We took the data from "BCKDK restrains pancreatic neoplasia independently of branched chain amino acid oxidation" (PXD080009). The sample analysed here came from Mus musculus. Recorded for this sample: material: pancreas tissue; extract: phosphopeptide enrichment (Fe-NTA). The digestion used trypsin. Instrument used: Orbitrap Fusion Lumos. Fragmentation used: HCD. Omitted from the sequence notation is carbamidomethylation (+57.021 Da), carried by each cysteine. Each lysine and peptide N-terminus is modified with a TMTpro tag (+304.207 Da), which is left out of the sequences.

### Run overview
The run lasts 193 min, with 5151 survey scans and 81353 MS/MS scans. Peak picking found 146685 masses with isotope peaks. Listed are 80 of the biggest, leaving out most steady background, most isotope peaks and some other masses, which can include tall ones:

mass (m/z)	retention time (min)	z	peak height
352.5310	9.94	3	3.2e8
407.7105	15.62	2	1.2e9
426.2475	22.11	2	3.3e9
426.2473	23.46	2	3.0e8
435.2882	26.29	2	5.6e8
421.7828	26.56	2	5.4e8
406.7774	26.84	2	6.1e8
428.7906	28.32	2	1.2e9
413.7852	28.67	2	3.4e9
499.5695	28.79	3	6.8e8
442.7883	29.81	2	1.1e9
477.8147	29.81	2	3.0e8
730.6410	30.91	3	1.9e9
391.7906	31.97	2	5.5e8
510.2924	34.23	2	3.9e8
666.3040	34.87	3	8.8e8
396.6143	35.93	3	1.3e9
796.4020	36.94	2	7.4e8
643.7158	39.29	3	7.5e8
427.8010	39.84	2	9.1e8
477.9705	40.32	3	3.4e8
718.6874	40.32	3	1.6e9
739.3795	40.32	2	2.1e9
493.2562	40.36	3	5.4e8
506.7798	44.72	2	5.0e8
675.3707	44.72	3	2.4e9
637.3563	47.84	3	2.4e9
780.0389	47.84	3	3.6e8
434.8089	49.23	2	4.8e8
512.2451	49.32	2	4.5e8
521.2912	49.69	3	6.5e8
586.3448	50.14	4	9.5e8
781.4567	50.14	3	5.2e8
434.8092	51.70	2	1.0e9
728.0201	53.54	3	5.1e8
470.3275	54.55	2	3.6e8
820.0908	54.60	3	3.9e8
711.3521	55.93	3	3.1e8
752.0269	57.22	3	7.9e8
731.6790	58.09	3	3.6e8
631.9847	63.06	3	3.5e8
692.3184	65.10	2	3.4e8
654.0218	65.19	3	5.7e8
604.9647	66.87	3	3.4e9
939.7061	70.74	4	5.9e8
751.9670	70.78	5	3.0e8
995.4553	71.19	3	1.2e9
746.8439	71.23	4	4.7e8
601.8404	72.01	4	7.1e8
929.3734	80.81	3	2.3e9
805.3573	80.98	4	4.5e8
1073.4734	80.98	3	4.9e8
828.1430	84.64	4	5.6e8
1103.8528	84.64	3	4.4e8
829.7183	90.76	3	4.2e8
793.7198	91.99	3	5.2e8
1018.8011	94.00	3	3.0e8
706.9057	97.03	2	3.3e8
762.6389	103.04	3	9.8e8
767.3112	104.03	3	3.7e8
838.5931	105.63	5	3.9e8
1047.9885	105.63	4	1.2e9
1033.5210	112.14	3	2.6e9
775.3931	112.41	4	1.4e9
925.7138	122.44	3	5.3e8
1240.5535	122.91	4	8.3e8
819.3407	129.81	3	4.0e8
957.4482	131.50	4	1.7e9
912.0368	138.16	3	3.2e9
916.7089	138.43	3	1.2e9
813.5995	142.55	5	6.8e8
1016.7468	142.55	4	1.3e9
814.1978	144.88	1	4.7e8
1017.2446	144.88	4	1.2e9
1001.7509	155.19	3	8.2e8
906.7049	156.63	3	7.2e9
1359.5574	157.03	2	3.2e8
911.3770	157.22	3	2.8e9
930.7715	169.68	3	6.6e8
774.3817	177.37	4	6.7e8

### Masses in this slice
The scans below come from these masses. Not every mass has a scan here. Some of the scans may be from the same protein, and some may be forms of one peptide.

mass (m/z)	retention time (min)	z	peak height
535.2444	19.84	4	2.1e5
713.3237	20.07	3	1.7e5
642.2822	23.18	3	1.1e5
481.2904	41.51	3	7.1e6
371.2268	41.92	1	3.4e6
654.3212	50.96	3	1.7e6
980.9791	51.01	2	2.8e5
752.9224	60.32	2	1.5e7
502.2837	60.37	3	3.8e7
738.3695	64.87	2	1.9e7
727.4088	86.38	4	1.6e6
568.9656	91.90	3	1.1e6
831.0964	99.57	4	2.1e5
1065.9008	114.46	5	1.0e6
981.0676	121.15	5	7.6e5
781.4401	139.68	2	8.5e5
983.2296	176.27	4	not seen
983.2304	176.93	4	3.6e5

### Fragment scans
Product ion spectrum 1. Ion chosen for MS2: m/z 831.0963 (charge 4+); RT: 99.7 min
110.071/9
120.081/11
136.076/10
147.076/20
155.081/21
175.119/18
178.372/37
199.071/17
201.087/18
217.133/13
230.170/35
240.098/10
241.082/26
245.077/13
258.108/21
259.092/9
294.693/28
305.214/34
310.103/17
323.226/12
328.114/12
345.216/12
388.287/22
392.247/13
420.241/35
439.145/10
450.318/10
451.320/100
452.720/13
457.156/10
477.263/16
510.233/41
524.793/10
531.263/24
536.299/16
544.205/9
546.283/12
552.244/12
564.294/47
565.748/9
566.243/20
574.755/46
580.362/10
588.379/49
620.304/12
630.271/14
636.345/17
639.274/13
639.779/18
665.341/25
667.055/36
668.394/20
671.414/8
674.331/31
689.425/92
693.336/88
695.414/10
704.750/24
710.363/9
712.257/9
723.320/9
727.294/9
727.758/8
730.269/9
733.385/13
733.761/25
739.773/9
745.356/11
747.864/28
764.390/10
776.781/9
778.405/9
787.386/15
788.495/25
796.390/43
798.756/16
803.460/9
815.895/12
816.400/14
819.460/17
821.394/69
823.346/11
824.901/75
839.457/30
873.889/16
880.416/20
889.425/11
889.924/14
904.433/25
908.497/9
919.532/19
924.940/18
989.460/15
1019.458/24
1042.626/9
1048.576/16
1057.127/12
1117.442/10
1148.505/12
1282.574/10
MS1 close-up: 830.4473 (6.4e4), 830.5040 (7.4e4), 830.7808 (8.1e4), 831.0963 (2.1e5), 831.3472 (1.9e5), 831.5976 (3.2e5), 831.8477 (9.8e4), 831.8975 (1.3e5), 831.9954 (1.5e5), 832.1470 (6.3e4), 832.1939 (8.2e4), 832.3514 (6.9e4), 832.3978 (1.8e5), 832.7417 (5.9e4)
Candidates:
- DGSEQT[+79.9663]DEEAEGPFS[+79.9663]DDEMVTHK, 99%
Assignments:
y1: 451.320
y3: 689.425
b4: 693.336
y12-H3PO4 2+: 824.901
b5: 821.394
y2: 588.379
b3: 564.294
y11-H3PO4 2+: 796.390
b1: 420.241
whole tag: 305.214
y9-H3PO4 2+: 674.331
y2 2+: 294.693
y10-H3PO4 2+: 747.864
internal EE-H2O: 241.082
a4: 665.341
y4: 788.495
b6-H3PO4: 904.433
b7-H3PO4: 1019.458
internal EQ: 258.108
internal GP: 155.081
y5: 919.532
internal EA: 201.087
y14-H3PO4 2+: 924.940
y12 2+: 873.889
a3: 536.299
y6: 1048.576
b2: 477.263
y15-H3PO4 2+: 989.460
y13-H3PO4 2+ iso1: 889.924
internal DE: 245.077
a1: 392.247
b8-H3PO4: 1148.505
b3-H2O: 546.283
y3 2+: 345.216
y13-H3PO4 2+: 889.425
imm. F: 120.081
internal EQ-H2O: 240.098
b7: 1117.442
y6 2+: 524.793
imm. H: 110.071
internal EE: 259.092
y9 2+: 723.320
y3-H2O: 671.414

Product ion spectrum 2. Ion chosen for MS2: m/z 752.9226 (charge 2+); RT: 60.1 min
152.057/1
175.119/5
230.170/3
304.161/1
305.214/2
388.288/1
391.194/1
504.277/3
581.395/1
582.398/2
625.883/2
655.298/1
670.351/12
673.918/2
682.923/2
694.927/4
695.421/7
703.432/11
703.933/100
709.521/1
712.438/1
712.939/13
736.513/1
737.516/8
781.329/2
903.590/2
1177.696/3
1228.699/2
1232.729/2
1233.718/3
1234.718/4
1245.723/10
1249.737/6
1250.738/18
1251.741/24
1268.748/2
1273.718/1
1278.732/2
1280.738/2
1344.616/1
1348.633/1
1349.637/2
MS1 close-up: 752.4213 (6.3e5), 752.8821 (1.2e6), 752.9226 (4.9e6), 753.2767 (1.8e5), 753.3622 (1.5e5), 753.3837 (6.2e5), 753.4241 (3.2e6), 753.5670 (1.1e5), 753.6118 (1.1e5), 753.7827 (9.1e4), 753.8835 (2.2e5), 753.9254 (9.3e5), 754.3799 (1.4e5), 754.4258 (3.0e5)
Candidates:
- KPS[+79.9663]LSER, 85%
Assignments:
parent-H3PO4 2+: 703.933
y6-H3PO4: 670.351
b1: 737.516
y1: 175.119
y4: 504.277
whole tag: 305.214
b3-H3PO4: 903.590
a1: 709.521
y3: 391.194
y2: 304.161

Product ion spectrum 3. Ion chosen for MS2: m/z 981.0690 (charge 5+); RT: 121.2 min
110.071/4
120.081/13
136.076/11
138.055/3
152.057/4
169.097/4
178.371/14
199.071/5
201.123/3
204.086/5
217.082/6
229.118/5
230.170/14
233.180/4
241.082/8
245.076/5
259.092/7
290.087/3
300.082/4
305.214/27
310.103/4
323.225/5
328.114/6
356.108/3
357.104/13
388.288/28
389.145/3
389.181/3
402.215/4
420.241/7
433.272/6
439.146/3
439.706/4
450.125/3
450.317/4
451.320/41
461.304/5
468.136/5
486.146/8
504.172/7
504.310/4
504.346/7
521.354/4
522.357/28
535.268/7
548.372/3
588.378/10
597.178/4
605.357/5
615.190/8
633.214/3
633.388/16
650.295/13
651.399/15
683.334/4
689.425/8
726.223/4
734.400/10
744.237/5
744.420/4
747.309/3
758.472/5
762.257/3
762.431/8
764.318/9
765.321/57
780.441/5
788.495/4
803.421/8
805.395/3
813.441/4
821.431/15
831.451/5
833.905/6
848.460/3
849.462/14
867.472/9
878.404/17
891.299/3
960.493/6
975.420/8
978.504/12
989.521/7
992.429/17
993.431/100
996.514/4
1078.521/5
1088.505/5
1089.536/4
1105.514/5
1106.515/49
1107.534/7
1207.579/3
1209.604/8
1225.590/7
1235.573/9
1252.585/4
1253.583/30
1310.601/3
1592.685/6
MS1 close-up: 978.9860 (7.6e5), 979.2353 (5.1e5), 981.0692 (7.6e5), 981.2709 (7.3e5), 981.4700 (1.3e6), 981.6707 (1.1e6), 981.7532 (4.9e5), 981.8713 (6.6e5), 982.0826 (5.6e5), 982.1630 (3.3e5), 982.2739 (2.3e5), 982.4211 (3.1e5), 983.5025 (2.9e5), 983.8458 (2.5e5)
Against scan 1, this peptide measures about 1579.95 Da heavier. Shared peaks include that scan's y1, y2, y3 and y4.
Candidates:
- QATESPAYGIPLKDGS[+79.9663]EQTDEEAEGPFSDDEMVTHK, 55%
- QATESPAYGIPLKDGSEQT[+79.9663]DEEAEGPFSDDEMVTHK, 25%
- QATESPAY[+79.9663]GIPLKDGSEQTDEEAEGPFSDDEMVTHK, 5%
Assignments for the leading candidate:
y1: 451.320
whole tag: 305.214
b5: 821.431
imm. F: 120.081
imm. Y: 136.076
b4: 734.400
y2: 588.378
y3: 689.425
b5-H2O: 803.421
b9: 1209.604
b7: 989.521
y12 2+: 833.905
b1: 433.272
b3: 605.357
imm. H: 110.071
y9 2+: 683.334
y4: 788.495
b2: 504.310
y11 2+: 805.395

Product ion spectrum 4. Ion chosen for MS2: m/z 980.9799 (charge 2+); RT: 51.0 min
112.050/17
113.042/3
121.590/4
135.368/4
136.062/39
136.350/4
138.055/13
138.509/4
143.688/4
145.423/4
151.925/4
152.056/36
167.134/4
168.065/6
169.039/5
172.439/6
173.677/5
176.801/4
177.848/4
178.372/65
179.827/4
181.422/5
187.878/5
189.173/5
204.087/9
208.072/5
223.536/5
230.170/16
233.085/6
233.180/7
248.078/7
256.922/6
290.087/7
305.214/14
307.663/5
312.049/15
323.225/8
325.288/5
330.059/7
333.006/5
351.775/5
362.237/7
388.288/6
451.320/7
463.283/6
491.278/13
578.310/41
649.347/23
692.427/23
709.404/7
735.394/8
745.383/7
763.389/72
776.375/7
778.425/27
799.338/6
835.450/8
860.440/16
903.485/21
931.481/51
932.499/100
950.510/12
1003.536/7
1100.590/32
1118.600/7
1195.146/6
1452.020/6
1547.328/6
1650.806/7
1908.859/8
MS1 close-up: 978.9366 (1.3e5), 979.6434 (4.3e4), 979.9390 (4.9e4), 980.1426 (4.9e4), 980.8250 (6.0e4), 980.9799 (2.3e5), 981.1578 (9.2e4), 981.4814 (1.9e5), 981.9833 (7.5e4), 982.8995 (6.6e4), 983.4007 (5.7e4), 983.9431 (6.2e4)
Candidates:
- GTDANPAPGS[+79.9663]KEE, 99%
Assignments:
y6-H3PO4: 932.499
b5: 763.389
b7: 931.481
b3: 578.310
y8-H3PO4: 1100.590
y4-H3PO4: 778.425
b4: 649.347
a7: 903.485
b6: 860.440
whole tag: 305.214
y5-H3PO4: 835.450
a5: 735.394
y7-H3PO4: 1003.536
y3: 709.404
b1: 362.237
b5-H2O: 745.383
b2: 463.283

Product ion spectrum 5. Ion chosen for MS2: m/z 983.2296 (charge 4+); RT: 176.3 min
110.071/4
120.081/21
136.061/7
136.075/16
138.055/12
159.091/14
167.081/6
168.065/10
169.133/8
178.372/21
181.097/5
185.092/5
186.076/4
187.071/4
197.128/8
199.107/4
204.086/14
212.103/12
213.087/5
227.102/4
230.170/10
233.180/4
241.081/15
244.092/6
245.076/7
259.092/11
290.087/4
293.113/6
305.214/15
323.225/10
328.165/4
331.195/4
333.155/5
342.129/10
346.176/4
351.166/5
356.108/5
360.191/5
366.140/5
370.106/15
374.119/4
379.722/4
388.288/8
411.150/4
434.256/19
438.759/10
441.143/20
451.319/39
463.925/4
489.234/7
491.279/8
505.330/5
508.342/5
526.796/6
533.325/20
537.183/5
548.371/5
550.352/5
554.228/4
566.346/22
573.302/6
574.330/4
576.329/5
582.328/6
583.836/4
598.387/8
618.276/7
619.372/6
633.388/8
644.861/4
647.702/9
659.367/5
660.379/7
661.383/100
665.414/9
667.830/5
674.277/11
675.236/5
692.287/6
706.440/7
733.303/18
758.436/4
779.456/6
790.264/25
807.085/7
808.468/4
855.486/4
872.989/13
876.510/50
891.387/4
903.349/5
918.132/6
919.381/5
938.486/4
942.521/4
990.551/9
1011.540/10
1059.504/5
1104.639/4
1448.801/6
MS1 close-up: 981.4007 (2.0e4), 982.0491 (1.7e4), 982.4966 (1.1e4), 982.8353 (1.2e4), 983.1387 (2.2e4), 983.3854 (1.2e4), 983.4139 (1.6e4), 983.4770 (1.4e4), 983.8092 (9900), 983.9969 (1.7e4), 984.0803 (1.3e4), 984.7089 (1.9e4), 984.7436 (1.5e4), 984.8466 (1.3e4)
Candidates:
- EVQPPSS[+79.9663]PEDIPVYEEDWPTFLNPNVDK, 90%
- EVQPPSSPEDIPVY[+79.9663]EEDWPTFLNPNVDK, 5%
Assignments for the leading candidate:
b3: 661.383
y5: 876.510
y1: 451.319
y2: 566.346
imm. F: 120.081
b2: 533.325
b1: 434.256
internal PVYEED: 733.303
imm. Y: 136.075
whole tag: 305.214
imm. W: 159.091
y5 2+: 438.759
b7-H3PO4: 1011.540
internal PED: 342.129
y3: 665.414
y6: 990.551
a3: 633.388
internal PVYE: 489.234
internal PVYEE: 618.276
y10: 1448.801
y4: 779.456
internal PTFLN: 573.302
internal PPSS[+79.9663]PE: 675.236
internal PVY: 360.191
internal EED-H2O: 356.108
internal YEED: 537.183
a2: 505.330
b4: 758.436
internal PTF: 346.176
internal EED: 374.119
internal PTF-H2O: 328.165
b5: 855.486
b6: 942.521

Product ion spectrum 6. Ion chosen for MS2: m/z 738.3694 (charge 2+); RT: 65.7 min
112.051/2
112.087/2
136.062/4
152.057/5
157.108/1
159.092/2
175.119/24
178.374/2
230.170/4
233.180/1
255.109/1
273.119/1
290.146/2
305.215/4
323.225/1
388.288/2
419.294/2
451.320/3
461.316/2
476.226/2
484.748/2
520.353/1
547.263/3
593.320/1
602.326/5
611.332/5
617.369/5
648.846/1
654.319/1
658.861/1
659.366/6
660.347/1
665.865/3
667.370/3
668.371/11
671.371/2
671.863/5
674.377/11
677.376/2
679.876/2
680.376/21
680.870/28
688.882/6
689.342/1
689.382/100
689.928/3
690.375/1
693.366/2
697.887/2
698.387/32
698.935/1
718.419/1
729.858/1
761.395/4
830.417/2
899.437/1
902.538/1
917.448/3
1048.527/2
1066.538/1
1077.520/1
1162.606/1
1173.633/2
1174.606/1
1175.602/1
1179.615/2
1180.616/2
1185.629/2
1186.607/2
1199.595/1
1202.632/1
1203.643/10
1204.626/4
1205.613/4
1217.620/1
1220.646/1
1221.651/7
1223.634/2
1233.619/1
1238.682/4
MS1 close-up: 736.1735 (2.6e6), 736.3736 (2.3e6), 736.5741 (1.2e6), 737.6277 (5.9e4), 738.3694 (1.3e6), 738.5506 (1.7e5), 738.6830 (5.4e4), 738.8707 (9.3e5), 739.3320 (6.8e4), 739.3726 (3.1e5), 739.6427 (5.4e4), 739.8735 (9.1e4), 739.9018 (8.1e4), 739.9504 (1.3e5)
Candidates:
- RSS[+79.9663]TLAWDR, 80%
- RS[+79.9663]STLAWDR, 15%
Assignments for the leading candidate:
parent-H3PO4 2+: 689.382
y1: 175.119
b8-H3PO4: 1203.643
b8-H3PO4 2+: 602.326
b3-H3PO4: 617.369
y6: 761.395
whole tag: 305.215
y8-H3PO4: 917.448
y4: 547.263
b1: 461.316
imm. R-NH3: 112.087
y3: 476.226
y7-H3PO4: 830.417
imm. W: 159.092
y2: 290.146
y5: 660.347
a2: 520.353
y1-H2O: 157.108
parent-NH3 2+: 729.858
y2-NH3: 273.119
b6-H3PO4: 902.538
b4-H3PO4: 718.419

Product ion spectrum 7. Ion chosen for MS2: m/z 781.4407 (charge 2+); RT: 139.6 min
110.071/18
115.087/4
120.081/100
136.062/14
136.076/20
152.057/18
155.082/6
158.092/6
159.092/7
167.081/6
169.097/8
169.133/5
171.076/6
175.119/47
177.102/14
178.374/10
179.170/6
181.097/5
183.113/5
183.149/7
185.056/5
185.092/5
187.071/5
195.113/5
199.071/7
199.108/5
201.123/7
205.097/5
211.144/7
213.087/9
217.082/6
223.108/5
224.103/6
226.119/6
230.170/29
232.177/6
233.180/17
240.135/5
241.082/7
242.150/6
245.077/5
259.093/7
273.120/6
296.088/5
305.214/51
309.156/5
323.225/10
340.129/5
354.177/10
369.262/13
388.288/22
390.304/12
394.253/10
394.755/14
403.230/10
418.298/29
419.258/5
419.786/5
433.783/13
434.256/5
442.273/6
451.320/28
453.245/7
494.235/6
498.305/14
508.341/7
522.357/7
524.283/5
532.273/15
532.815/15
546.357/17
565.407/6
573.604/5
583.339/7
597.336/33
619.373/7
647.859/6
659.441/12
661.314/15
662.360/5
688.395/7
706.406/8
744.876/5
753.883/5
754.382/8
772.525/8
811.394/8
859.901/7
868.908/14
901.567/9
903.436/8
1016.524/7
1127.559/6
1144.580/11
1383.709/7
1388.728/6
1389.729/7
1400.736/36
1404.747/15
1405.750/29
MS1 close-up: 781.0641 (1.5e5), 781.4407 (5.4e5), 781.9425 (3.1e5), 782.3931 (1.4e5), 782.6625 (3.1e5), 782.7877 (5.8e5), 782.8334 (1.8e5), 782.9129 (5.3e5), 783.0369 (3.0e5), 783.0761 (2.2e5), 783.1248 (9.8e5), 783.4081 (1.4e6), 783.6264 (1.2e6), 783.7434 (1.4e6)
Candidates:
- IQLLEEELDR, 99%
Assignments:
whole tag: 305.214
y1: 175.119
b1: 418.298
b2: 546.357
y5: 661.314
y4: 532.273
b3: 659.441
a1: 390.304
y9: 1144.580
y3: 403.230
b5: 901.567
b4: 772.525
y7: 903.436
y8: 1016.524
y1-NH3: 158.092
y2-NH3: 273.120
y9-NH3: 1127.559

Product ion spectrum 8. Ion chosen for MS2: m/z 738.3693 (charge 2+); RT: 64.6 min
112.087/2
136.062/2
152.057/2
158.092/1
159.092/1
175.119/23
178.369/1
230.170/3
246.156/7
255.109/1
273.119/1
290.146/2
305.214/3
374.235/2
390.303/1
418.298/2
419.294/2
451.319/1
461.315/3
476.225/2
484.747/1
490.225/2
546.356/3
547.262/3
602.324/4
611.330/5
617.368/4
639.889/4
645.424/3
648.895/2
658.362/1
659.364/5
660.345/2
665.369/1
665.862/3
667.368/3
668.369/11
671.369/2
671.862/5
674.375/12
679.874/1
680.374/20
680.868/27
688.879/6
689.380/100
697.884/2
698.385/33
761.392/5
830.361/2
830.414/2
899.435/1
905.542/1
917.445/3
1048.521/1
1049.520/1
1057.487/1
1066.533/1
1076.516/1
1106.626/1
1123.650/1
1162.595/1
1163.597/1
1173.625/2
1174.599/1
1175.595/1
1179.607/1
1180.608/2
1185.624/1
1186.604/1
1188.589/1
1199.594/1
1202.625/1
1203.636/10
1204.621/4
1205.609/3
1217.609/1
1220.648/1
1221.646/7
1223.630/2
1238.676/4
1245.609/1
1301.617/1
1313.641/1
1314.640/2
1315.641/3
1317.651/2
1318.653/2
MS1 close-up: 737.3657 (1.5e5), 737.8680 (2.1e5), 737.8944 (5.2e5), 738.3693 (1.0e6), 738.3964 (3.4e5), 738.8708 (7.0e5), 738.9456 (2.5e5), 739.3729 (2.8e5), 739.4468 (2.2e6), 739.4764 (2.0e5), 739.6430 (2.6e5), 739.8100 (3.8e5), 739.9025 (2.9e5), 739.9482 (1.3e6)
Candidates:
- RSS[+79.9663]TLAWDR, 80%
- RS[+79.9663]STLAWDR, 15%
Assignments for the leading candidate:
parent-H3PO4 2+: 689.380
y1: 175.119
b8-H3PO4: 1203.636
y6: 761.392
b3-H3PO4: 617.368
b8-H3PO4 2+: 602.324
y8-H3PO4: 917.445
b1: 461.315
whole tag: 305.214
y4: 547.262
imm. R-NH3: 112.087
y3: 476.225
y7-H3PO4: 830.414
y2: 290.146
y5: 660.345
imm. W: 159.092
b7: 1186.604
y2-NH3: 273.119
y1-NH3: 158.092
b8: 1301.617

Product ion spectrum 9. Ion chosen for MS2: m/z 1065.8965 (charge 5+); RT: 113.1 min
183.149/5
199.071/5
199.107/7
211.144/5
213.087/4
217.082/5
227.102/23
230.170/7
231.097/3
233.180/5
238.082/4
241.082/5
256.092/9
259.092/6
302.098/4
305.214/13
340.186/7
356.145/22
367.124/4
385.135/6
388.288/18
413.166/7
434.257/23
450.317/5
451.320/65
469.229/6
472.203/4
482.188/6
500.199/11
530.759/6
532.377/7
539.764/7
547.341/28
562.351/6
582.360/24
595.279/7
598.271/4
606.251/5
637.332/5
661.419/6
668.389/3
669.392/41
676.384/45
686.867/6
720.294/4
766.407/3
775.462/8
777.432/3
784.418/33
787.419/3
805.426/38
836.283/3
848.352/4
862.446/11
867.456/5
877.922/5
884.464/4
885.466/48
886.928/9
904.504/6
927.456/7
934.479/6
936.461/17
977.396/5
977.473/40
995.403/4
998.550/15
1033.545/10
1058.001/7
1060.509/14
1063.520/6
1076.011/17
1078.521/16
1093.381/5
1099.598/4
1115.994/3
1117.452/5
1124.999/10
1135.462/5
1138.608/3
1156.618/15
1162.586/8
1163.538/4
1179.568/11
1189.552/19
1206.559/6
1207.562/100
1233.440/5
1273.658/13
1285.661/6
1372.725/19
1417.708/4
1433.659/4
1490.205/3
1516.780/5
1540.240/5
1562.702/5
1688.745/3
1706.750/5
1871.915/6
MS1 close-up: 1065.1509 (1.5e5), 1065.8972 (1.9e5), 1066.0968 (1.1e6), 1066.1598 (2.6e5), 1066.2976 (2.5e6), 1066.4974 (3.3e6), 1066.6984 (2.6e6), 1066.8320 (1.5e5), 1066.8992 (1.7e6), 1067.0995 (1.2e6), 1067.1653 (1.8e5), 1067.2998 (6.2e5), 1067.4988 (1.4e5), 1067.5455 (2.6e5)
Candidates: none found

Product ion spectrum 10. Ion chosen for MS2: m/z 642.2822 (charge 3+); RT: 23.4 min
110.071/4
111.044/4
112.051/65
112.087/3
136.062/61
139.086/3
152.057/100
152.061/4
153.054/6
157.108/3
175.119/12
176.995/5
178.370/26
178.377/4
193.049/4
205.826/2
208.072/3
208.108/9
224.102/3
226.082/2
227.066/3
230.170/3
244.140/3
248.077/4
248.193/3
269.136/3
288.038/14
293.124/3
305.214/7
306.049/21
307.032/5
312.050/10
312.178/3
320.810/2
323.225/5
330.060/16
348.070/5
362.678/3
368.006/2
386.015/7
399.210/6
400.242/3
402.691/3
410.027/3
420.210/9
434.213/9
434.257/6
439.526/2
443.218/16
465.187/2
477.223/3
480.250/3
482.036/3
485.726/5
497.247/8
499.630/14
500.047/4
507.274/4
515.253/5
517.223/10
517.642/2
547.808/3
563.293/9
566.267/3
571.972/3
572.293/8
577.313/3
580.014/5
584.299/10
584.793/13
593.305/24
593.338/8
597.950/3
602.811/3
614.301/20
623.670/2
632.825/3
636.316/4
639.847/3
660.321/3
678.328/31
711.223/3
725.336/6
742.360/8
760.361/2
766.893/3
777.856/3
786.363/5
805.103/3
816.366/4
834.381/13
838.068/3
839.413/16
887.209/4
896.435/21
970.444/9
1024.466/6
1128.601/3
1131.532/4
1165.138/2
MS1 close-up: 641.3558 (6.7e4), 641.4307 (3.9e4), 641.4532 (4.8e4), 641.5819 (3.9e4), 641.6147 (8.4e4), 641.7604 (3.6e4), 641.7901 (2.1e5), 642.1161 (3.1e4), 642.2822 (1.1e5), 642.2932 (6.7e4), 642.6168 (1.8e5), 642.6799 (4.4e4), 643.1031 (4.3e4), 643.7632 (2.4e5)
Candidates:
- EEDSS[+79.9663]PGPQSQSHR, 70%
- EEDS[+79.9663]SPGPQSQSHR, 30%
Assignments for the leading candidate:
b3: 678.328
y8: 896.435
y5: 614.301
y7: 839.413
b5-H3PO4: 834.381
y1: 175.119
y7 2+: 420.210
y9 2+: 497.247
y6: 742.360
whole tag: 305.214
y6-NH3: 725.336
b1: 434.257
y3: 399.210
imm. H: 110.071
imm. R-NH3: 112.087
b3-H2O: 660.321
y2: 312.178
y6-H2O 2+: 362.678
y1-H2O: 157.108

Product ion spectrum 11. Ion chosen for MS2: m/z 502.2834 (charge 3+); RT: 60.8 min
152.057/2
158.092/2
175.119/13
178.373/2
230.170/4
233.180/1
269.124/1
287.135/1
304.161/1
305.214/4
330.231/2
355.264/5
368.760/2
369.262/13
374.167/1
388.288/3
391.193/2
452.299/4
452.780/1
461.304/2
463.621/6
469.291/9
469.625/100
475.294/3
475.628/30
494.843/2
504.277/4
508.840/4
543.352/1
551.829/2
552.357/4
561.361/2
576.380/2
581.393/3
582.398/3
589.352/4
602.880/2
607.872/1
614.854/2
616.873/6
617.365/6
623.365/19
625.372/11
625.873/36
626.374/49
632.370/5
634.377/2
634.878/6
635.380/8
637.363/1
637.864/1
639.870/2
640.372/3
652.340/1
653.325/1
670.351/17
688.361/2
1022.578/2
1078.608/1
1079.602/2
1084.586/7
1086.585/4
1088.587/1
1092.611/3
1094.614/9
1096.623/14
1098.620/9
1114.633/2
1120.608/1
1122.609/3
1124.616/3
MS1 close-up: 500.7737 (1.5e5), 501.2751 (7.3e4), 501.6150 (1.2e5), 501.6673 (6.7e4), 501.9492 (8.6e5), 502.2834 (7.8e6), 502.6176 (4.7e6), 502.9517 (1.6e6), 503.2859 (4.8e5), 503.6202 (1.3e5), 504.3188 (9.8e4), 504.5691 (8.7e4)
Same neutral mass as scan 2, at another charge. Shared peaks include that scan's y1, y2, y3 and y4.
Candidates:
- KPS[+79.9663]LSER, 95%
Assignments:
parent-H3PO4 3+: 469.625
y6-H3PO4: 670.351
b1 2+: 369.262
y1: 175.119
b6-H3PO4 2+: 616.873
b5-H3PO4 2+: 552.357
y4: 504.277
b4-H3PO4 2+: 508.840
whole tag: 305.214
b3-H3PO4 2+: 452.299
y3: 391.193
y1-NH3: 158.092
y3-NH3: 374.167
y2: 304.161
y2-NH3: 287.135

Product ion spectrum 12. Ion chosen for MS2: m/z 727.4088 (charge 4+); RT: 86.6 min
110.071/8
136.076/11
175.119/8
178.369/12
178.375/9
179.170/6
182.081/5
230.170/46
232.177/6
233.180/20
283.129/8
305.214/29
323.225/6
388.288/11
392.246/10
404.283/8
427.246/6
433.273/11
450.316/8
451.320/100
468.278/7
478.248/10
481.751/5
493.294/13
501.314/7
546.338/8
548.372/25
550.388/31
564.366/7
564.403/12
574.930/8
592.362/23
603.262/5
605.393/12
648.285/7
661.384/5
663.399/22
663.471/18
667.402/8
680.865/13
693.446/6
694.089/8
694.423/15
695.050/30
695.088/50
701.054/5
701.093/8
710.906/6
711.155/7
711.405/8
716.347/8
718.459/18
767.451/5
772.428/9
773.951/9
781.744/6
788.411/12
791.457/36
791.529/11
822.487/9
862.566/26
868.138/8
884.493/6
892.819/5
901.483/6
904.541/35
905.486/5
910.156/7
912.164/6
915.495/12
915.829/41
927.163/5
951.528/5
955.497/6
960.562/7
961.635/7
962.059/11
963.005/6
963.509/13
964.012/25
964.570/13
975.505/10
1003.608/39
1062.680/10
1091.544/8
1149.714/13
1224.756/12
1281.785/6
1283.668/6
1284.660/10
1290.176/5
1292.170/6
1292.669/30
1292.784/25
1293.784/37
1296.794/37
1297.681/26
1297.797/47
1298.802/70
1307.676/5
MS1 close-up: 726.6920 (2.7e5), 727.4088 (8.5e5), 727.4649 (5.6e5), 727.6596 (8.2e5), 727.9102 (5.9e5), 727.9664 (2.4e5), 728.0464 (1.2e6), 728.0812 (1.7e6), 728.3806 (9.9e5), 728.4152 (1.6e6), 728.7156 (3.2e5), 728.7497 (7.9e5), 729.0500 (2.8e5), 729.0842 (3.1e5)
Candidates:
- YSEKEDKYEEEIK, 90%
Assignments:
y1: 451.320
whole tag: 305.214
b6 2+: 680.865
y2: 564.403
imm. Y: 136.076
y4: 822.487
y7 2+: 773.951
b1: 468.278
b11 3+: 781.744
y3: 693.446
y5: 951.528
Probably mixed in: STVAQLVK/2 at m/z 727.46, with b2 493.294, y2 550.388, b3 592.362, b4 663.399, y3 663.471, b5 791.457, y4 791.529, y5 862.566, b6 904.541, y6 961.635, b7 1003.608, y7 1062.680

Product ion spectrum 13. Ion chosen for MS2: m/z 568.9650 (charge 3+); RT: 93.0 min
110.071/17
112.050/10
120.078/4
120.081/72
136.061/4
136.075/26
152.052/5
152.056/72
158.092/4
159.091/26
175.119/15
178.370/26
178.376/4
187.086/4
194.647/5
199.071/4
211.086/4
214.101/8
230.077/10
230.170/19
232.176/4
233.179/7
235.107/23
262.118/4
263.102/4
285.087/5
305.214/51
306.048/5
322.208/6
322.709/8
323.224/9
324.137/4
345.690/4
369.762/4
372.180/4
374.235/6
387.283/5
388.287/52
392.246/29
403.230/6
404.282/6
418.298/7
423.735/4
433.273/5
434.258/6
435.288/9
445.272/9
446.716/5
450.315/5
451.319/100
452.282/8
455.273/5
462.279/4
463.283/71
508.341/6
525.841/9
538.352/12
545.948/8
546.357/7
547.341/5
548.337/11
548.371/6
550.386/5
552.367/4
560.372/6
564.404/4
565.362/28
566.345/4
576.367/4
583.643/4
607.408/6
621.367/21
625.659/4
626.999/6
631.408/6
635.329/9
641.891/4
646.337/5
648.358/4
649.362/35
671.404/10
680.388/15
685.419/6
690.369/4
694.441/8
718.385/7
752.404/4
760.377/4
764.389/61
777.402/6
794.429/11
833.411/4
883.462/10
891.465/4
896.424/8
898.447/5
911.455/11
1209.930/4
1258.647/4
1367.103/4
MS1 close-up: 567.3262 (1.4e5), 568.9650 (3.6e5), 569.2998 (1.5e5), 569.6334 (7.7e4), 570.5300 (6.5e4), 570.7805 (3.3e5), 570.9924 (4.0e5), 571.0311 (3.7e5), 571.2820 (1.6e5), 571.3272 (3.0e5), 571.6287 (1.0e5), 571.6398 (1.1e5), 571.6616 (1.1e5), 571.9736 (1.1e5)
Candidates: unidentified

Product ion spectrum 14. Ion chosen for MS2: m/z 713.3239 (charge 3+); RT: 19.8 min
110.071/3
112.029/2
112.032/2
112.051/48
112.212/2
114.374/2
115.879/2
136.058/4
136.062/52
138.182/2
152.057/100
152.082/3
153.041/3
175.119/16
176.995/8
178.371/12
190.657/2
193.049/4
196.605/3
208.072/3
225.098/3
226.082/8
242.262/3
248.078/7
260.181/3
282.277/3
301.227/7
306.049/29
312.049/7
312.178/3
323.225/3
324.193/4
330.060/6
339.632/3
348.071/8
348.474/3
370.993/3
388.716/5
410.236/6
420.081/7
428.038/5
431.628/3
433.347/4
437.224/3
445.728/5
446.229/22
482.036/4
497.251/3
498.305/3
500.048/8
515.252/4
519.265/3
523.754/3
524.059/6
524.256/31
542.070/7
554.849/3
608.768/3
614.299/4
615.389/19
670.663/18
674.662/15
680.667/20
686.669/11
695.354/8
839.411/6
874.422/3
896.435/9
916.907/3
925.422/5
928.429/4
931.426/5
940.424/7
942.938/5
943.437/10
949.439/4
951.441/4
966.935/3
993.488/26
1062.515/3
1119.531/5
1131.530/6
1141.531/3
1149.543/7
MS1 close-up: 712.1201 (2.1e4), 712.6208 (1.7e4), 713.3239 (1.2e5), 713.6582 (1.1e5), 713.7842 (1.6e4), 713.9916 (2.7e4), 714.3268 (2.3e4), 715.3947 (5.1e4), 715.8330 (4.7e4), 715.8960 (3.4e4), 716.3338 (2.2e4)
Candidates:
- GREEDSS[+79.9663]PGPQSQSHR, 90%
- GREEDS[+79.9663]SPGPQSQSHR, 10%
Assignments for the leading candidate:
b7-H3PO4 2+: 524.256
y9: 993.488
b5 2+: 446.229
parent-H3PO4 3+: 680.667
y1: 175.119
y8: 896.435
y11-H3PO4: 1149.543
y7: 839.411
b4 2+: 388.716
b3 2+: 324.193
y5: 614.299
imm. H: 110.071
b5-NH3: 874.422
y10-H3PO4: 1062.515
y2: 312.178
y9 2+: 497.251
b5-H2O 2+: 437.224

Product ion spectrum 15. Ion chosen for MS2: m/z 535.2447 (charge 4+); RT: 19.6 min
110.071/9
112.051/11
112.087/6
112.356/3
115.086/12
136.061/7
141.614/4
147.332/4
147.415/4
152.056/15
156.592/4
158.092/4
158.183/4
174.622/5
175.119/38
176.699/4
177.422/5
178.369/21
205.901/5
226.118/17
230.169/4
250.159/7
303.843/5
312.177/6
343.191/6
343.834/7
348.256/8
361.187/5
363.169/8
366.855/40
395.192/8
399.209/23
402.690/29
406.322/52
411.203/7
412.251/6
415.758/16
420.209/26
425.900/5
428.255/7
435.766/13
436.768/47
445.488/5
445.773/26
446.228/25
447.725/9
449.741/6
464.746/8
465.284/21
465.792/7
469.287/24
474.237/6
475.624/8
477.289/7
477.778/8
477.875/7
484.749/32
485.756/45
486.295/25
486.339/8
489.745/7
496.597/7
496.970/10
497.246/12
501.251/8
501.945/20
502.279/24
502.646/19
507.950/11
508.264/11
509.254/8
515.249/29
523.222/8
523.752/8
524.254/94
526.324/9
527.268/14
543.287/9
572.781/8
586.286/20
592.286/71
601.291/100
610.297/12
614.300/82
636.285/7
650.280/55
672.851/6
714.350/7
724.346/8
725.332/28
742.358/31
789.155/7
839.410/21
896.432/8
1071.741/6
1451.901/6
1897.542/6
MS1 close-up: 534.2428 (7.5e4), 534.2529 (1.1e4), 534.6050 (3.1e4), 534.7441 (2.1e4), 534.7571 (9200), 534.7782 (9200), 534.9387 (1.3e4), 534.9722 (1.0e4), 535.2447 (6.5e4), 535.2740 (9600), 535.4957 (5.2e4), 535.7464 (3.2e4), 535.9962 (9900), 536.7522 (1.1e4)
The same neutral mass as scan 14, in a different charge state and at about the same time. The peaks in common include scan 14's b5 2+, y1, y2, y5, y7, y8 and y9 2+.
Candidates:
- GREEDSS[+79.9663]PGPQSQSHR, 90%
- GREEDS[+79.9663]SPGPQSQSHR, 5%
Assignments for the leading candidate:
b9-H3PO4 2+: 601.291
b7-H3PO4 2+: 524.254
y5: 614.300
b9 2+: 650.280
y1: 175.119
y6: 742.358
y6-NH3: 725.332
y7 2+: 420.209
b5 2+: 446.228
y3: 399.209
y7: 839.410
y4: 527.268
y9 2+: 497.246
imm. H: 110.071
y6-H2O: 724.346
y6-NH3 2+: 363.169
y8: 896.432
b8-H3PO4 2+: 572.781
y4-H2O: 509.254
y7-H2O 2+: 411.203
b6 2+: 489.745
y2: 312.177
imm. R-NH3: 112.087
y2 2+: 156.592
y1-NH3: 158.092

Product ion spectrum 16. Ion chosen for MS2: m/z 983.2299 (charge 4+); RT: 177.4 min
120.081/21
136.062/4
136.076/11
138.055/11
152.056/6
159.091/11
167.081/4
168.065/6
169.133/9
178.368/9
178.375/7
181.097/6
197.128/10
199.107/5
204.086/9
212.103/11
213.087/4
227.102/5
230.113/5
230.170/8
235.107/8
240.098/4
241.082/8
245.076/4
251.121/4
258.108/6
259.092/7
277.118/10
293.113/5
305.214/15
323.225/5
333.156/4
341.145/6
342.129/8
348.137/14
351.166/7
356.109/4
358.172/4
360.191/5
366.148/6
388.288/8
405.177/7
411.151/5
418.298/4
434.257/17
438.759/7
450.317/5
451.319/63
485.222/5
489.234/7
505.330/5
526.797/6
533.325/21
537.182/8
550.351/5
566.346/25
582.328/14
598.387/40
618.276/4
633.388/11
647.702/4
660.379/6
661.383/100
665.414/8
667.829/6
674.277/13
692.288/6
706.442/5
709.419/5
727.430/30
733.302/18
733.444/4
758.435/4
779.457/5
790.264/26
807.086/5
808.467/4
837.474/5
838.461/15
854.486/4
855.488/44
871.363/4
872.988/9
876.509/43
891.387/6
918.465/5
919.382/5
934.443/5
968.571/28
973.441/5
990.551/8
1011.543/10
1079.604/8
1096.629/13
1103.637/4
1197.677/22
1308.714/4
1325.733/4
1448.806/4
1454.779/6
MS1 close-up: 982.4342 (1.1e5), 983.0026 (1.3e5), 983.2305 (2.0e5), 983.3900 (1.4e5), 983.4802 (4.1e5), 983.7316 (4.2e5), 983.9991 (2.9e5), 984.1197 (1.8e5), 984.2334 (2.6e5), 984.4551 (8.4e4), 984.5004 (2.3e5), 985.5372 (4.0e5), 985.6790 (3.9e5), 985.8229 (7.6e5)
The same precursor as scan 5. Shared peaks include scan 5's y1, y2, y3, y4, y5, y5 2+, y6 and y10.
Candidates:
- EVQPPSS[+79.9663]PEDIPVYEEDWPTFLNPNVDK, 80%
- EVQPPS[+79.9663]SPEDIPVYEEDWPTFLNPNVDK, 15%
Assignments for the leading candidate:
b3: 661.383
y1: 451.319
b5: 855.488
y5: 876.509
y2: 566.346
imm. F: 120.081
b2: 533.325
internal PVYEED: 733.302
b1: 434.257
whole tag: 305.214
b5-NH3: 838.461
a3: 633.388
internal NP: 212.103
imm. Y: 136.076
imm. W: 159.091
b7-H3PO4: 1011.543
internal PV: 197.128
internal PV-CO: 169.133
internal PED: 342.129
y3: 665.414
y6: 990.551
internal EE-H2O: 241.082
internal YEED: 537.182
internal PVYE: 489.234
y5 2+: 438.759
internal EE: 259.092
internal PT-H2O: 181.097
internal YE: 293.113
a2: 505.330
internal PT: 199.107
internal PVY: 360.191
y4: 779.457
internal PE: 227.102
b5-H2O: 837.474
b4: 758.435
internal PVYEE: 618.276
y7: 1103.637
internal ED: 245.076
y10: 1448.806

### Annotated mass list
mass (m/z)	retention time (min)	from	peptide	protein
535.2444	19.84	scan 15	GREEDSS[+79.9663]PGPQSQSHR (site uncertain)	Zrsr2-ps1
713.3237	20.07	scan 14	GREEDSS[+79.9663]PGPQSQSHR (site uncertain)	Zrsr2-ps1
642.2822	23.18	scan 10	EEDSS[+79.9663]PGPQSQSHR (site uncertain)	Zrsr2-ps1
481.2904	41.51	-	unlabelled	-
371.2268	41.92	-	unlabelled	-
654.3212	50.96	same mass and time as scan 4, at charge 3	GTDANPAPGS[+79.9663]KEE	Ecm1
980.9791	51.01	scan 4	GTDANPAPGS[+79.9663]KEE	Ecm1
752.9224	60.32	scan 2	KPS[+79.9663]LSER	Irag2
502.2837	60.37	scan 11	KPS[+79.9663]LSER	Irag2
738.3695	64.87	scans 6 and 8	RSS[+79.9663]TLAWDR (site uncertain)	Irag2
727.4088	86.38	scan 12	YSEKEDKYEEEIK	Tpm4
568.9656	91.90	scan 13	unlabelled	-
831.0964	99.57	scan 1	DGSEQT[+79.9663]DEEAEGPFS[+79.9663]DDEMVTHK	Reep3
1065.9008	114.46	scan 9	unlabelled	-
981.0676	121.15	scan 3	QATESPAYGIPLKDGS[+79.9663]EQTDEEAEGPFSDDEMVTHK (site uncertain)	Reep3
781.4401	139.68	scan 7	IQLLEEELDR	Tpm4
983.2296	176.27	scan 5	EVQPPSS[+79.9663]PEDIPVYEEDWPTFLNPNVDK (site uncertain)	Ecm1
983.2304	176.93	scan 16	EVQPPSS[+79.9663]PEDIPVYEEDWPTFLNPNVDK (site uncertain)	Ecm1

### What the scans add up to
- Scans 1 and 3: 2 peptides of Receptor expression-enhancing protein 3 (Reep3, Q99KK1). These scans cover residues 182-217 of its 254 residues.
- Scans 2, 6, 8 and 11: 2 peptides of Inositol 1,4,5-triphosphate receptor associated 2 (Irag2, Q60664). These scans cover residues 441-456 of its 539 residues.
- Scans 4, 5 and 16: 2 peptides of Extracellular matrix protein 1 (Ecm1, Q61508). These scans cover residues 79-106 and 547-559 of its 559 residues.
- Scans 7 and 12: 2 peptides of Tropomyosin alpha-4 chain (Tpm4, Q6IRU2). These scans cover residues 56-65 and 178-190 of its 248 residues.
- Scans 10, 14 and 15: 2 peptides of U2 small nuclear ribonucleoprotein auxiliary factor 35 kDa subunit-related protein 2-like (Zrsr2-ps1, Q64707). These scans cover residues 412-427 of its 428 residues.